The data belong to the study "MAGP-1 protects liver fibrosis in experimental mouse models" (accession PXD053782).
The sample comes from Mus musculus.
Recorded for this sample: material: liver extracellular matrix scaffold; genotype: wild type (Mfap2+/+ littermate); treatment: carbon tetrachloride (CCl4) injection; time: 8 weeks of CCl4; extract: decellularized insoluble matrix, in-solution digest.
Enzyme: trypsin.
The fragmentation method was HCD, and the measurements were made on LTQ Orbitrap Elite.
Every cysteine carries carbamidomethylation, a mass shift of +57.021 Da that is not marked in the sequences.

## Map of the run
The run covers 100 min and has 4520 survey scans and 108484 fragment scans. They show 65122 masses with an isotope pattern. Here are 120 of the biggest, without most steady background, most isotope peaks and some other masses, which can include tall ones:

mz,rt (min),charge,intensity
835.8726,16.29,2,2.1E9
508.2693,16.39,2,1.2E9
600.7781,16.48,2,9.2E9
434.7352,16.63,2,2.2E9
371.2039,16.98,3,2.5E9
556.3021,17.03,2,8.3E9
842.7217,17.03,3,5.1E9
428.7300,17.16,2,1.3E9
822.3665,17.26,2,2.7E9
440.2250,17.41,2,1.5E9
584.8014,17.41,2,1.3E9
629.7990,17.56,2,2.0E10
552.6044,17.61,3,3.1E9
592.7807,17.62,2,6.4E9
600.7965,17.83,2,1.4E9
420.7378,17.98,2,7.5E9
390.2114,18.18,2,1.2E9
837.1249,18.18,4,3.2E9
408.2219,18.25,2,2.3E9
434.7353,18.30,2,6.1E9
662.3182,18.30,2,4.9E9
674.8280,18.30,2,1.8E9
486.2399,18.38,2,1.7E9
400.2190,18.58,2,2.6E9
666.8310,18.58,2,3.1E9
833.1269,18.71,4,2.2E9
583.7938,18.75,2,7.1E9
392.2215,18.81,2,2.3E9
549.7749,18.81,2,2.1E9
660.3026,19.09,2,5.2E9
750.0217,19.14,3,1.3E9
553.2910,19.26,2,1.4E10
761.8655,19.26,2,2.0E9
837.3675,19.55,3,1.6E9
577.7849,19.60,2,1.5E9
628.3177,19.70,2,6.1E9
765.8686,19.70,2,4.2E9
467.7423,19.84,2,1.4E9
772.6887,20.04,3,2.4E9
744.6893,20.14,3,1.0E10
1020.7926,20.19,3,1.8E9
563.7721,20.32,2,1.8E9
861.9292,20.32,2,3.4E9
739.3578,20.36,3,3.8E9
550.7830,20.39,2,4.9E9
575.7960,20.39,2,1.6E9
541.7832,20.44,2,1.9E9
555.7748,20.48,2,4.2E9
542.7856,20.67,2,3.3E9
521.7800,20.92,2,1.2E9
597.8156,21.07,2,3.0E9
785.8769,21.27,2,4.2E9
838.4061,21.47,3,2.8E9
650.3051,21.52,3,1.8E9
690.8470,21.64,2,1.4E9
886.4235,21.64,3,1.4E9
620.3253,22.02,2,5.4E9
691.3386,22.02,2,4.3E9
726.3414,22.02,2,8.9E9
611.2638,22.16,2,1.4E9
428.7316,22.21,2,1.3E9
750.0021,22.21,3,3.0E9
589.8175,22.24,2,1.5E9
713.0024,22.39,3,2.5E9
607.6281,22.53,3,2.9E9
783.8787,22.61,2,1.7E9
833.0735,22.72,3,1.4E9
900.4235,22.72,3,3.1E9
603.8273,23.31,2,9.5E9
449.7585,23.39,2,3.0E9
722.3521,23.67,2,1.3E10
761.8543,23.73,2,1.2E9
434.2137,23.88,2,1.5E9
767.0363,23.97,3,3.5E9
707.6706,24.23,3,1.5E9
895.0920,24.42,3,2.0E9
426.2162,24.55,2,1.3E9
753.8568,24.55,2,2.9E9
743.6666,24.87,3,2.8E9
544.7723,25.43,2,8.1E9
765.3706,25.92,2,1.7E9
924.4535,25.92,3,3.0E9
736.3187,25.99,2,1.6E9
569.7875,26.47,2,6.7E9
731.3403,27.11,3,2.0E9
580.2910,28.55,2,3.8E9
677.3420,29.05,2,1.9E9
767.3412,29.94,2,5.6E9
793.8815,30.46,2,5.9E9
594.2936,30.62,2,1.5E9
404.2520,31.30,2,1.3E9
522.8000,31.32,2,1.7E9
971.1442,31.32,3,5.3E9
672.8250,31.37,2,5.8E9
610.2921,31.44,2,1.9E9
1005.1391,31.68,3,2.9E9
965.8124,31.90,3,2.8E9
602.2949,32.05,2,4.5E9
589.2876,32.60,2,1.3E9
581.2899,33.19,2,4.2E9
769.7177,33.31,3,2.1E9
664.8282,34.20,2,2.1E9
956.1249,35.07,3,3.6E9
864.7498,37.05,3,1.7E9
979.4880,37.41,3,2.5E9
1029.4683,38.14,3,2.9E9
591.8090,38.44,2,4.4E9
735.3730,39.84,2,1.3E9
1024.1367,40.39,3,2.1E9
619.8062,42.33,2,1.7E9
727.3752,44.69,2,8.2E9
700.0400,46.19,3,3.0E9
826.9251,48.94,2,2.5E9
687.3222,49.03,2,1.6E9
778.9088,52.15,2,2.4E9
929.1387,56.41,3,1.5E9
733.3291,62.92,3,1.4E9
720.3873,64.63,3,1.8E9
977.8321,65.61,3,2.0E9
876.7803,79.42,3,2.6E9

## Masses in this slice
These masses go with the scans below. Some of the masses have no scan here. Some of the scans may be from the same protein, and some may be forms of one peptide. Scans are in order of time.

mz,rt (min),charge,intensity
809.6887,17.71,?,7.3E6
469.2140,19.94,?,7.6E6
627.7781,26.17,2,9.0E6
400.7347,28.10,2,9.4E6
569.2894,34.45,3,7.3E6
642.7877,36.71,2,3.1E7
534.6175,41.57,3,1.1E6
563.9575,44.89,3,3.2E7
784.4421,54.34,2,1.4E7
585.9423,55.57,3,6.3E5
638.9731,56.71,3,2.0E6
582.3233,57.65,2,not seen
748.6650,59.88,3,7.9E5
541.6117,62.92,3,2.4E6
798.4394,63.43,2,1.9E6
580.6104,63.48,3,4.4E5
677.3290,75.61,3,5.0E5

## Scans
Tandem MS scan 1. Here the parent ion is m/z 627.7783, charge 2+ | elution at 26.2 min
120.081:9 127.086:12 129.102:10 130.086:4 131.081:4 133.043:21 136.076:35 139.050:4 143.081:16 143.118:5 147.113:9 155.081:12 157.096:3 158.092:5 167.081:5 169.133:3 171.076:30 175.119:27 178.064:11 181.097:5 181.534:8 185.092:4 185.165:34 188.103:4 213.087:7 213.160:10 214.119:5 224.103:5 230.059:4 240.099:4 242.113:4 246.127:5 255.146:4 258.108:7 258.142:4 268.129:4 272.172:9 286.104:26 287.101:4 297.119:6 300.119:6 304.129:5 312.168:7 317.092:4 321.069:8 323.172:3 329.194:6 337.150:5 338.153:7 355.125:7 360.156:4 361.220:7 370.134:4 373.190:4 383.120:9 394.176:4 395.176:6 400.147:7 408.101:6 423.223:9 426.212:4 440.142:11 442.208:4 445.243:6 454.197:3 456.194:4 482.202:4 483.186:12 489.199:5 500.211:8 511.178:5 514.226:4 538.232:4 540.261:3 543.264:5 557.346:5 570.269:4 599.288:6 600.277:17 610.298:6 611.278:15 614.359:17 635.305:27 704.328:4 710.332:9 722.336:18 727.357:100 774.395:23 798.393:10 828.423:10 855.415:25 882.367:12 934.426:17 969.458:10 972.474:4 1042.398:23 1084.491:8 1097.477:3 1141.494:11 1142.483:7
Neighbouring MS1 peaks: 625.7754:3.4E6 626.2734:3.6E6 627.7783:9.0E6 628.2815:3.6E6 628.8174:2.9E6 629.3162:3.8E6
Top hit: IVCCSPDFEK - 99%
Assignments:
Imm-F 120.08
y1-H2O+ 129.10
y1-NH3+ 130.09
Imm-C(cam) 133.04
y1+ 147.11
a2+ 185.17
b2+ 213.16
y2-H2O+ 258.14
b3+ 373.19
y3+ 423.22
y5+ 635.31
y6-H2O+ 704.33
y6+ 722.34
y7+ 882.37
y8+ 1042.40

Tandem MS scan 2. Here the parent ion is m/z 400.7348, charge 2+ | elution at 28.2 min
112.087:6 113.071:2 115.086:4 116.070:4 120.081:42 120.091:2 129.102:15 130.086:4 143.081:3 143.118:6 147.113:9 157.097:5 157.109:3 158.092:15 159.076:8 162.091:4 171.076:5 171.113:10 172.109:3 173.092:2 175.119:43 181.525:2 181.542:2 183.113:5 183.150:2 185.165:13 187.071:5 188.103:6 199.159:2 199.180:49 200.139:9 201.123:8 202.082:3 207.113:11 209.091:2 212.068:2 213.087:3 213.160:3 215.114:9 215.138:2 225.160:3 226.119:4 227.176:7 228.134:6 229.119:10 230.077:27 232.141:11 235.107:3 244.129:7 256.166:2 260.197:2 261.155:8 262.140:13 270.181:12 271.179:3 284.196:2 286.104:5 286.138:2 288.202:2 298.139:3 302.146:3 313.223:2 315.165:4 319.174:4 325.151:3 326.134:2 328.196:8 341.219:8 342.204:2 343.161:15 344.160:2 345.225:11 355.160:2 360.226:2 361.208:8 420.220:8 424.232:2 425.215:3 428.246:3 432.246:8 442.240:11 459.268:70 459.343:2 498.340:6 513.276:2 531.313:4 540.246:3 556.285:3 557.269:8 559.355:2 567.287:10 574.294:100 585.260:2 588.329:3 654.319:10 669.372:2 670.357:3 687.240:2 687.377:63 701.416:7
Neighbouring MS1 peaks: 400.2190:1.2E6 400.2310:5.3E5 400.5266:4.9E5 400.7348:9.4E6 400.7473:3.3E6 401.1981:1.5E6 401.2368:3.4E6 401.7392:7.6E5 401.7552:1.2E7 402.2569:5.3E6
Top hit: ILDNLGR - 99%
Assignments:
Imm-R-NH3 112.09
internal LG-CO 143.12
y1-H2O+ 157.11
y1-NH3+ 158.09
internal LG 171.11
y1+ 175.12
a2+ 199.18
internal NL-CO 200.14
internal LD-CO 201.12
internal DN-CO 202.08
y2-NH3+ 215.11
b2+ 227.18
internal NL 228.13
internal LD 229.12
internal DN 230.08
y2+ 232.14
y3-NH3+ 328.20
b3+ 342.20
internal LDN 343.16
y3+ 345.23
y4-NH3+ 442.24
y4+ 459.27
y5-H2O+ 556.29
y5-NH3+ 557.27
y5+ 574.29
y6-H2O+ 669.37
y6-NH3+ 670.36
y6+ 687.38
Probable second peptide in the scan: VGLVAVDK/2 at m/z 400.75, with y1+ 147.11, b2+ 157.10, y2+ 262.14, b3+ 270.18, y3+ 361.21, y4+ 432.25, y5+ 531.31, y7+ 701.42

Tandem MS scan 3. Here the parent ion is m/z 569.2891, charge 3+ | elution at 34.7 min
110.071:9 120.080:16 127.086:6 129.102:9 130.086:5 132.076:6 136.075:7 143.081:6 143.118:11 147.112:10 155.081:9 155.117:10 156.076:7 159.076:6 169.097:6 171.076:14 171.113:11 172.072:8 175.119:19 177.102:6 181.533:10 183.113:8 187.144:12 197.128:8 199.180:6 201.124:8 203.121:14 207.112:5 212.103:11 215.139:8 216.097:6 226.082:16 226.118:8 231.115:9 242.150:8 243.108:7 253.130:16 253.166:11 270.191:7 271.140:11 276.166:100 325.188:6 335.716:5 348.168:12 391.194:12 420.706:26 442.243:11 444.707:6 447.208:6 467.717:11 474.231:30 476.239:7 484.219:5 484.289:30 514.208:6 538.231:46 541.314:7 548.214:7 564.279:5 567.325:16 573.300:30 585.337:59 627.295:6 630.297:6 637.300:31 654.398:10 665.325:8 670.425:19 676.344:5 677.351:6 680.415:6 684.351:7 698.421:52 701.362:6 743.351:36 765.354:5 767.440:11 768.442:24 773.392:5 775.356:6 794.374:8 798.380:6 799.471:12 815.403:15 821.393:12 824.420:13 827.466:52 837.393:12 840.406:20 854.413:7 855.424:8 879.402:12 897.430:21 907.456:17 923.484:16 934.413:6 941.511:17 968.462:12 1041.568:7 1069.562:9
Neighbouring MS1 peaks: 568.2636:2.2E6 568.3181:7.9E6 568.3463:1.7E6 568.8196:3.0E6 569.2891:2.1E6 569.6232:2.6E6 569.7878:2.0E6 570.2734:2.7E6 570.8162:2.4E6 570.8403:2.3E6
Top hit: IRVDTLENQVM[Oxidation]DTR - 99%
Assignments:
b2-NH3++ 127.09
y1+ 175.12
b2-NH3+ 253.17
b2+ 270.19
y2+ 276.17
y3+ 391.19
y4-CH4SO+ 474.23
b4+ 484.29
y4+ 538.23
b5-H2O+ 567.33
y5-CH4SO+ 573.30
b5+ 585.34
y5+ 637.30
a6+ 670.43
b6-H2O+ 680.42
b6+ 698.42
y6-CH4SO+ 701.36
y6+ 765.35
a7+ 799.47
y7-CH4SO+ 815.40
b7+ 827.47
y7+ 879.40
b8-H2O+ 923.48
b8+ 941.51
a9+ 1041.57
b9+ 1069.56

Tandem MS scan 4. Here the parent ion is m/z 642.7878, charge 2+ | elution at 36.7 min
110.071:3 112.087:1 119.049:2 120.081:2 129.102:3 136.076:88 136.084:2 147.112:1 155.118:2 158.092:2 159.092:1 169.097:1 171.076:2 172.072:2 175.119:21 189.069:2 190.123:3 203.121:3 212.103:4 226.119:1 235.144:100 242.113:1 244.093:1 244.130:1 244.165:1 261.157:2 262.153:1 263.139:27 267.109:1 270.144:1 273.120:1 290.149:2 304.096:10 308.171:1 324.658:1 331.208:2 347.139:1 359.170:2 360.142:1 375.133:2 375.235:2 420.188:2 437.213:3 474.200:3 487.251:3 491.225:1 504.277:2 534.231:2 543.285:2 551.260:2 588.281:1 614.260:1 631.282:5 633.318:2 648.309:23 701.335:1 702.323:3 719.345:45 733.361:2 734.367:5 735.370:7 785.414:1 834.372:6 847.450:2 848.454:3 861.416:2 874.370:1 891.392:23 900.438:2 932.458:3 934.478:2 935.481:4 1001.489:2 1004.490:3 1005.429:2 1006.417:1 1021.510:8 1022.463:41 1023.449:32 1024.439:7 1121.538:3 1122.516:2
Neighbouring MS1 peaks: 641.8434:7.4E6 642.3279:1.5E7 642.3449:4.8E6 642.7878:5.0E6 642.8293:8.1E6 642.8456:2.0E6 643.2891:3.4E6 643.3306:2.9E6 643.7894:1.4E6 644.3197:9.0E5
Top hit: YVMGDAPNFDR - 99%
Assignments:
Imm-R-NH3 112.09
Imm-F 120.08
Imm-Y 136.08
y1-NH3+ 158.09
internal AP 169.10
y1+ 175.12
internal MG 189.07
internal PN 212.10
a2+ 235.14
internal GDA 244.09
b2+ 263.14
y2-NH3+ 273.12
internal MGD 304.10
y5++ 324.66
internal PNF 359.17
internal MGDA 375.13
y3-NH3+ 420.19
y3+ 437.21
internal PNFD 474.20
y4-NH3+ 534.23
y4+ 551.26
y5-NH3+ 631.28
y5+ 648.31
y6-H2O+ 701.34
y6-NH3+ 702.32
y6+ 719.35
y7+ 834.37
y8-NH3+ 874.37
y8+ 891.39
Probable second peptide in the scan: YVSSLTEEISR/2 at m/z 642.33, with y2+ 262.15, y3+ 375.24, y4+ 504.28, y5+ 633.32, y6+ 734.37, y7+ 847.45, y8+ 934.48, y9+ 1021.51

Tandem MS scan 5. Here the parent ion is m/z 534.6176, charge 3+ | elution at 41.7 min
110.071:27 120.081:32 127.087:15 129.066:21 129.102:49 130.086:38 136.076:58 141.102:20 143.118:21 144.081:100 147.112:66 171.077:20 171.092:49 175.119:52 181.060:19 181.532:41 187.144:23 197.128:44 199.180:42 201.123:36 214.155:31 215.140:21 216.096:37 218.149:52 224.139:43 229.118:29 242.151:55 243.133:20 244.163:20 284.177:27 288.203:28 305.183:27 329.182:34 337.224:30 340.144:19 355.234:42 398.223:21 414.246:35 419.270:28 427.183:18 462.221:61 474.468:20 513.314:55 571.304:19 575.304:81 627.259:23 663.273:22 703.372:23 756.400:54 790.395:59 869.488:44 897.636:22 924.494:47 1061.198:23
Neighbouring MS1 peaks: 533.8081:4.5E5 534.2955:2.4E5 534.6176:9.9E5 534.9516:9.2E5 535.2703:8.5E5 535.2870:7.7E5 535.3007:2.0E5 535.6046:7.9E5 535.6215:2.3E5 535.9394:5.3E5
Top hit: QLLLESQSQLDEAK - 99%
Assignments:
y1-H2O+ 129.10
y1-NH3+ 130.09
y1+ 147.11
y2-NH3+ 201.12
a2+ 214.16
y2+ 218.15
b2-H2O+ 224.14
b2+ 242.15
y3-H2O+ 329.18
b3-H2O+ 337.22
b3+ 355.23
y4+ 462.22
y5+ 575.30
y6+ 703.37
y7+ 790.40

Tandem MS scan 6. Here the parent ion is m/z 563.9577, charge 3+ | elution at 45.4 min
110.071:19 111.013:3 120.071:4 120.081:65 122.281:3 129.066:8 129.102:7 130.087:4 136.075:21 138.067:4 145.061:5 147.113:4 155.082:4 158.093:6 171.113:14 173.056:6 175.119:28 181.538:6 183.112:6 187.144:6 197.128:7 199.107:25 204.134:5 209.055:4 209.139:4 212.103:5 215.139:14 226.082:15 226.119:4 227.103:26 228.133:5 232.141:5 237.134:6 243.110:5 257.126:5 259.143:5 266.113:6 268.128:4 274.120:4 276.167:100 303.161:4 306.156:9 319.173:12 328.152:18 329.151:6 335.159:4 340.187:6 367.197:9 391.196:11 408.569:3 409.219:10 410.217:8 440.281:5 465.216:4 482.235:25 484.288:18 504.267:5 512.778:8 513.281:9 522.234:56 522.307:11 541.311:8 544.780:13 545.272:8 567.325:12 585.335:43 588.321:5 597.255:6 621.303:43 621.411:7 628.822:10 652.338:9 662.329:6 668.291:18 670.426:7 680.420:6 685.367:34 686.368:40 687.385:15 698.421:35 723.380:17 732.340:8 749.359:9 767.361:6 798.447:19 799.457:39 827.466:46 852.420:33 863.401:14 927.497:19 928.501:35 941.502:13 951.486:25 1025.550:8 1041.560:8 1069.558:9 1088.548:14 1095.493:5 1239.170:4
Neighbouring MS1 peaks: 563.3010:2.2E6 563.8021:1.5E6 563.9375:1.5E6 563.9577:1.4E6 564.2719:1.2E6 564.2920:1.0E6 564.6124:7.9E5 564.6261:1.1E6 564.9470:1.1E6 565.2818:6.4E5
Compared with scan 3, the neutral mass is about 15.99 Da lighter. Recurring here: that scan's b5+, b6+, b7+, b8+, b9+, y1+, y2+ and y3+. Shifted by that mass: scan 3's y4+ to 522.23, y5+ to 621.30, y6+ to 749.36, y7+ to 863.40.
Top hit: IRVDTLENQVMDTR - 99%
Assignments:
y1-NH3+ 158.09
y1+ 175.12
y2-NH3+ 259.14
y2+ 276.17
y3+ 391.20
b4+ 484.29
y4+ 522.23
b5-H2O+ 567.33
b5+ 585.34
y5+ 621.30
a6+ 670.43
b6+ 698.42
y6-NH3+ 732.34
y6+ 749.36
b7+ 827.47
y7+ 863.40
b8+ 941.50
b9+ 1069.56
Probable second peptide in the scan: TPEIYLAYR/2 at m/z 563.30, with b2+ 199.11, b3+ 328.15, y3+ 409.22, y4+ 522.31, y5+ 685.37, y6+ 798.45, y7+ 927.50, b8+ 951.49

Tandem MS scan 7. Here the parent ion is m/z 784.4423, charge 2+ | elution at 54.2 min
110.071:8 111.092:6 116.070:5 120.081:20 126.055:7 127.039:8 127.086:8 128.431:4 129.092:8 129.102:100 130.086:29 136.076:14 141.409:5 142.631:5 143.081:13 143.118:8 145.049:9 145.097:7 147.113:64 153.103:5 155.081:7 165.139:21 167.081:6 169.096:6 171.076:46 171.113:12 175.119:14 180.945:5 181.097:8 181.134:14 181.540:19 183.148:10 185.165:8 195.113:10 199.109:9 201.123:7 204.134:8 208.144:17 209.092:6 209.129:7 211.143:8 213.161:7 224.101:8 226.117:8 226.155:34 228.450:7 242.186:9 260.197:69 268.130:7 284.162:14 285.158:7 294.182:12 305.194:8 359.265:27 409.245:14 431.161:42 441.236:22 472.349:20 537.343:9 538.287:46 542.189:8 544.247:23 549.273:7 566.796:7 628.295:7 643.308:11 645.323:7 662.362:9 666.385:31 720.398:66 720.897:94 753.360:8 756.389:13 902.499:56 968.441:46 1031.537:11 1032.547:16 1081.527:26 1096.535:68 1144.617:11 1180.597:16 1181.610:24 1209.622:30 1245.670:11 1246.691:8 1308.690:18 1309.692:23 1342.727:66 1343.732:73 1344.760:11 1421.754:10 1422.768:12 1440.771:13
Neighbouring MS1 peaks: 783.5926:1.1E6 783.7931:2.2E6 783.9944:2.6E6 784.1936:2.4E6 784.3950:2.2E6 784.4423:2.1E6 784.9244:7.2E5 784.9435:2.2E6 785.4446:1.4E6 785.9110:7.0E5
Top hit: KPPTLEPSMDIVLK - 99%
Assignments:
y1-H2O+ 129.10
y1-NH3+ 130.09
y1+ 147.11
b2-H2O+ 208.14
b2-NH3+ 209.13
b2+ 226.16
y2-H2O+ 242.19
y2+ 260.20
b3-H2O+ 305.19
y3+ 359.27
internal PPTL 409.25
internal PSMD 431.16
internal PTLE 441.24
y4+ 472.35
b5+ 537.34
internal PPTLE 538.29
internal PSMDIV 643.31
b6+ 666.39
y13++ 720.40
y13++ 13C 720.90
y8+ 902.50
y9+ 1031.54
b10+ 1096.54
y10+ 1144.62
b11+ 1209.62
y11+ 1245.67
b12+ 1308.69
b12+ 13C 1309.69
y12+ 1342.73
y12+ 13C 1343.73
b13+ 1421.75
y13-NH3+ 1422.77

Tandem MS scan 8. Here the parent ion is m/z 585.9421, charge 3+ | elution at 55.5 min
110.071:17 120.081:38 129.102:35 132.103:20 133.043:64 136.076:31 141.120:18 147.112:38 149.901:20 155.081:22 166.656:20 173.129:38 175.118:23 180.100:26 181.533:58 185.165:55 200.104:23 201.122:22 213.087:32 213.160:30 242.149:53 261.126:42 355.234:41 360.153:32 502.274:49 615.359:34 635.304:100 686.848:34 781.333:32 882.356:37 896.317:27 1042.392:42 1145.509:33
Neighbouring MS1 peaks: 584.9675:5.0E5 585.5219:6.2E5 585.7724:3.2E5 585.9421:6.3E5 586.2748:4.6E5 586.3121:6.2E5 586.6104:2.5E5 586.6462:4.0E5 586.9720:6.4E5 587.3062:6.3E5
Against scan 1, the neutral mass is about 501.26 Da heavier. Shared peaks include scan 1's y1+, y5+, y7+ and y8+.
Top hit: IQLM[Oxidation]IVCCSPDFEK - 99%
Assignments:
Imm-F 120.08
y1-H2O+ 129.10
Imm-C(cam) 133.04
y1+ 147.11
b2+ 242.15
b3+ 355.23
internal PDF 360.15
b4+ 502.27
b5+ 615.36
y5+ 635.30
y7+ 882.36
y8+ 1042.39

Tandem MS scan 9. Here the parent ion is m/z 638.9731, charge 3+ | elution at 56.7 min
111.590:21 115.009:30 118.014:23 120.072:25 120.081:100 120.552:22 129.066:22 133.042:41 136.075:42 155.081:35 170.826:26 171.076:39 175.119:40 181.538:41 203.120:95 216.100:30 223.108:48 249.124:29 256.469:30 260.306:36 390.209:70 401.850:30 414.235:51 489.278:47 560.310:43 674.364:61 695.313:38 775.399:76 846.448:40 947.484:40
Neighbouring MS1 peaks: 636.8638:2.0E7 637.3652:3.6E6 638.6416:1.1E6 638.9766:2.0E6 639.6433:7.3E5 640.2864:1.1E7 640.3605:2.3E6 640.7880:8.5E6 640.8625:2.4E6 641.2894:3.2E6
Top hit: MVN[Deamidated]TTFICTATNAVGTGR - 90%
Assignments:
Imm-F 120.08
Imm-C(cam) 133.04
y1+ 175.12
a2+ 203.12
internal TN 216.10
internal TF 249.12
y4+ 390.21
y5+ 489.28
y6+ 560.31
y7+ 674.36
b6+ 695.31
y8+ 775.40
y9+ 846.45
y10+ 947.48

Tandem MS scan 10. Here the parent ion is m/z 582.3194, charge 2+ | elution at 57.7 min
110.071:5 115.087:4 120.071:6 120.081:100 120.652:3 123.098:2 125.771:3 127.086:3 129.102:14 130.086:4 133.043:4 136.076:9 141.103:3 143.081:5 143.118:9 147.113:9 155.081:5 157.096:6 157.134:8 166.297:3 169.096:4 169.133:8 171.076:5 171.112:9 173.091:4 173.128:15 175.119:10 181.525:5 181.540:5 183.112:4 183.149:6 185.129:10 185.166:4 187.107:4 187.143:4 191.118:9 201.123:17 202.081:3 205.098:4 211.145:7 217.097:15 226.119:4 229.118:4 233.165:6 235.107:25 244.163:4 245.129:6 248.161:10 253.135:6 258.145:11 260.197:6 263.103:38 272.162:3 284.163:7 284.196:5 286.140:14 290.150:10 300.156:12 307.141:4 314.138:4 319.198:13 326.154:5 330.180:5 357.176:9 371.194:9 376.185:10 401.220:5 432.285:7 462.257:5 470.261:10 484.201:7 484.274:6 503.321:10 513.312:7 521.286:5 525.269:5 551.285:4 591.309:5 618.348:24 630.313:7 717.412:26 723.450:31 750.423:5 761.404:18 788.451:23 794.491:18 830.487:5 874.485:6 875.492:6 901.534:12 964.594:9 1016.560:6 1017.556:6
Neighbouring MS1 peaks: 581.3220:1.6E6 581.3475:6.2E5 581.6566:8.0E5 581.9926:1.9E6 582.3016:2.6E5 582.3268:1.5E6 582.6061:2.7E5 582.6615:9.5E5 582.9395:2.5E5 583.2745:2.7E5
Top hit: FDLAVDALATK - 99%
Assignments:
Imm-F 120.08
y1-H2O+ 129.10
y1-NH3+ 130.09
y1+ 147.11
a2+ 235.11
y2+ 248.16
b2+ 263.10
internal LAV 284.20
internal AVD 286.14
internal DLA 300.16
y3+ 319.20
internal AVDA 357.18
internal DALA 371.19
b3+ 376.19
y4+ 432.29
y5+ 503.32
y6+ 618.35
y7+ 717.41
y8+ 788.45
y9+ 901.53
y10+ 1016.56
y10+ 13C 1017.56
Probable second peptide in the scan: SLGIAPLPLQR/2 at m/z 582.86, with y1+ 175.12, b2+ 201.12, b3+ 258.15, y4+ 513.31, y6+ 723.45, y7+ 794.49, y9+ 964.59

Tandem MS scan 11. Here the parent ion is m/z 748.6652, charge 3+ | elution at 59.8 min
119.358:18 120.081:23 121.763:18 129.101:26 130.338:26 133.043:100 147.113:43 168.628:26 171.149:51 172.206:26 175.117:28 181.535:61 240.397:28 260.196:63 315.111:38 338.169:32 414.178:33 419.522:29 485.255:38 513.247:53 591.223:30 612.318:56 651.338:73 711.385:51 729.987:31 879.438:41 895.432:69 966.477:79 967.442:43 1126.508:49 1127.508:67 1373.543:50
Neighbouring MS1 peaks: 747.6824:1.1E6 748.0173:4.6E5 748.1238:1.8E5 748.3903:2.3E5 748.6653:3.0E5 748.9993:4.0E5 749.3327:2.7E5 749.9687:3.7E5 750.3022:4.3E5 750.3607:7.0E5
Top hit: VVGPCVVCSCCSDIDFELK - 99%
Assignments:
Imm-F 120.08
y1-H2O+ 129.10
Imm-C(cam) 133.04
y1+ 147.11
a2+ 171.15
y2+ 260.20
internal GPC 315.11
internal VGPC 414.18
a5+ 485.26
b5+ 513.25
b6+ 612.32
y5+ 651.34
b7+ 711.39
y7+ 879.44
y8+ 966.48
y9+ 1126.51
y9+ 13C 1127.51

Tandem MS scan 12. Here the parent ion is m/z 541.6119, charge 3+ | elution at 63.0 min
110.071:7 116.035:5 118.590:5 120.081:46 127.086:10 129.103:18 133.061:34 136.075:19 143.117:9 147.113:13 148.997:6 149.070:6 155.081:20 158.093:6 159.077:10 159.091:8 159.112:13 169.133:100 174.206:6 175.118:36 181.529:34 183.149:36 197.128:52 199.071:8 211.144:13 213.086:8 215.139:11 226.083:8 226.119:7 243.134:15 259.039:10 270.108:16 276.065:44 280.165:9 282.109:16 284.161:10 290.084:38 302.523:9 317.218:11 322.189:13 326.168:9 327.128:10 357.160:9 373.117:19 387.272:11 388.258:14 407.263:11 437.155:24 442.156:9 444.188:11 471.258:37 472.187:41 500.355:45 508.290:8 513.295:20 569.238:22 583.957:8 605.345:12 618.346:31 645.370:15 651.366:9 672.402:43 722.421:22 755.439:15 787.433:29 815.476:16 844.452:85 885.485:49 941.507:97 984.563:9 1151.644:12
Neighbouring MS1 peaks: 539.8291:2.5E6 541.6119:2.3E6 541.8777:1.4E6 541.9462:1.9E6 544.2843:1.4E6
Top hit: DCPVPLPGDGDLLVR - 99%
Assignments:
y1-NH3+ 158.09
y1+ 175.12
internal PGD 270.11
b2+ 276.07
internal PGDG 327.13
internal CPV 357.16
b3+ 373.12
y3+ 387.27
internal PVPL 407.26
internal PGDGD 442.16
a4+ 444.19
y9++ 471.26
b4+ 472.19
y4+ 500.36
b5+ 569.24
y6+ 672.40
y7+ 787.43
y8+ 844.45
y9+ 941.51
y11+ 1151.64

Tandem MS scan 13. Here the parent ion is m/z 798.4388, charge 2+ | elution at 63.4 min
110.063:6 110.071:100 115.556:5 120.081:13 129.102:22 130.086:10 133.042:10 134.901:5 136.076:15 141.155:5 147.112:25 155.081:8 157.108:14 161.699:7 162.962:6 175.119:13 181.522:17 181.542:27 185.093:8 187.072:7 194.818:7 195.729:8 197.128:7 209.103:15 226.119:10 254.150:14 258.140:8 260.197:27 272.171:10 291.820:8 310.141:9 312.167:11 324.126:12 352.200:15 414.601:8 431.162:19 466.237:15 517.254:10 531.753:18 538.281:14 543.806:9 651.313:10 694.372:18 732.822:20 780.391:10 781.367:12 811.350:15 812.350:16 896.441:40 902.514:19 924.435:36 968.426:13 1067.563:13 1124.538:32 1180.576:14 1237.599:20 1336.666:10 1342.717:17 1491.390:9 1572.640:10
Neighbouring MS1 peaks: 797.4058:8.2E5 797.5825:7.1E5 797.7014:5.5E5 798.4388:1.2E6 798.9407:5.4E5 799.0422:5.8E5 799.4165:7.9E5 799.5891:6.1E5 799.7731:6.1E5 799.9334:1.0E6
Top hit: no peptide assigned

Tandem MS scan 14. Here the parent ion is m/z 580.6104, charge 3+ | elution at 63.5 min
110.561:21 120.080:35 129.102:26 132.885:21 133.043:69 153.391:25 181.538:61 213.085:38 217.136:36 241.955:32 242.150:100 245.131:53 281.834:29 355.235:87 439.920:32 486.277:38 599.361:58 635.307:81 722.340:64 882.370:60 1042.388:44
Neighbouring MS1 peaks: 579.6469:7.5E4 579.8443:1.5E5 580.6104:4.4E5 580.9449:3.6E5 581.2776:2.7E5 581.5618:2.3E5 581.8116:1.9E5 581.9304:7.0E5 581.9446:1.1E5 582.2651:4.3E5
Relative to scan 8, the neutral mass is about 16.00 Da lighter. Shared peaks include scan 8's b2+, b3+, y5+ and y7+. Shifted by that mass: scan 8's b4+ to 486.28, b5+ to 599.36.
Top hit: IQLMIVCCSPDFEK - 99%
Assignments:
Imm-F 120.08
y1-H2O+ 129.10
Imm-C(cam) 133.04
internal LM-CO 217.14
b2+ 242.15
internal LM 245.13
b3+ 355.24
b4+ 486.28
b5+ 599.36
y5+ 635.31
y6+ 722.34
y7+ 882.37

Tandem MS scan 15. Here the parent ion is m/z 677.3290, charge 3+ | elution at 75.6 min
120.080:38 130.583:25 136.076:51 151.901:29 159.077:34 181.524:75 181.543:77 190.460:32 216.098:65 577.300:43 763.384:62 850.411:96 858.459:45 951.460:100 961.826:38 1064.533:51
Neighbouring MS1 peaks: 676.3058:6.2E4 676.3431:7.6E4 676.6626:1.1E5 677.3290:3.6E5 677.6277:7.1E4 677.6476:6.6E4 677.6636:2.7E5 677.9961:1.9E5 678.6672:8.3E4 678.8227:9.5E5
Top hit: TGGVLTYCNLTSWGELMK - 90%
Assignments:
Imm-Y 136.08
b2+ 159.08
b3+ 216.10
y5+ 577.30
y6+ 763.38
y7+ 850.41
y8+ 951.46
y9+ 1064.53

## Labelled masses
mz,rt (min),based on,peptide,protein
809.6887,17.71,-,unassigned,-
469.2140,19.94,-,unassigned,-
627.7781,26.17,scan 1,IVCCSPDFEK,Gstm3
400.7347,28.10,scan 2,ILDNLGR,Plscr1
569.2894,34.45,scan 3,IRVDTLENQVM[Oxidation]DTR,Gstm3
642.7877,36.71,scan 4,YVMGDAPNFDR,Gstm3
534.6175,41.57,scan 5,QLLLESQSQLDEAK,Rrbp1
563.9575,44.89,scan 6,IRVDTLENQVMDTR,Gstm3
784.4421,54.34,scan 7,KPPTLEPSMDIVLK,Rrbp1
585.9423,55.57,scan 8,IQLM[Oxidation]IVCCSPDFEK,Gstm3
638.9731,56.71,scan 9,MVN[Deamidated]TTFICTATNAVGTGR,Nectin2
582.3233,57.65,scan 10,FDLAVDALATK,Ptgr3
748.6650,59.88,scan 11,VVGPCVVCSCCSDIDFELK,Plscr1
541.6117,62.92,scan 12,DCPVPLPGDGDLLVR,Ptgr3
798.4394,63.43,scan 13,unassigned,-
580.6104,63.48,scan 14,IQLMIVCCSPDFEK,Gstm3
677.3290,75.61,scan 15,TGGVLTYCNLTSWGELMK,Gamt

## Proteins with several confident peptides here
- Scans 1, 3, 4, 6, 8 and 14: 4 peptides of Glutathione S-transferase Mu 3 (Gstm3, P19639). These scans cover residues 33-43 and 95-122 of its 218 residues.
- Scans 2 and 11: 2 peptides of Phospholipid scramblase 1 (Plscr1, Q9JJ00). These scans cover residues 173-179 and 239-257 of its 328 residues.
- Scans 5 and 7: 2 peptides of Ribosome-binding protein 1 (Rrbp1, Q99PL5). These scans cover residues 1299-1312 and 1427-1440 of its 1605 residues.
- Scans 10 and 12: 2 peptides of Prostaglandin reductase-3 (Ptgr3, Q8BGC4). These scans cover residues 54-68 and 253-263 of its 377 residues.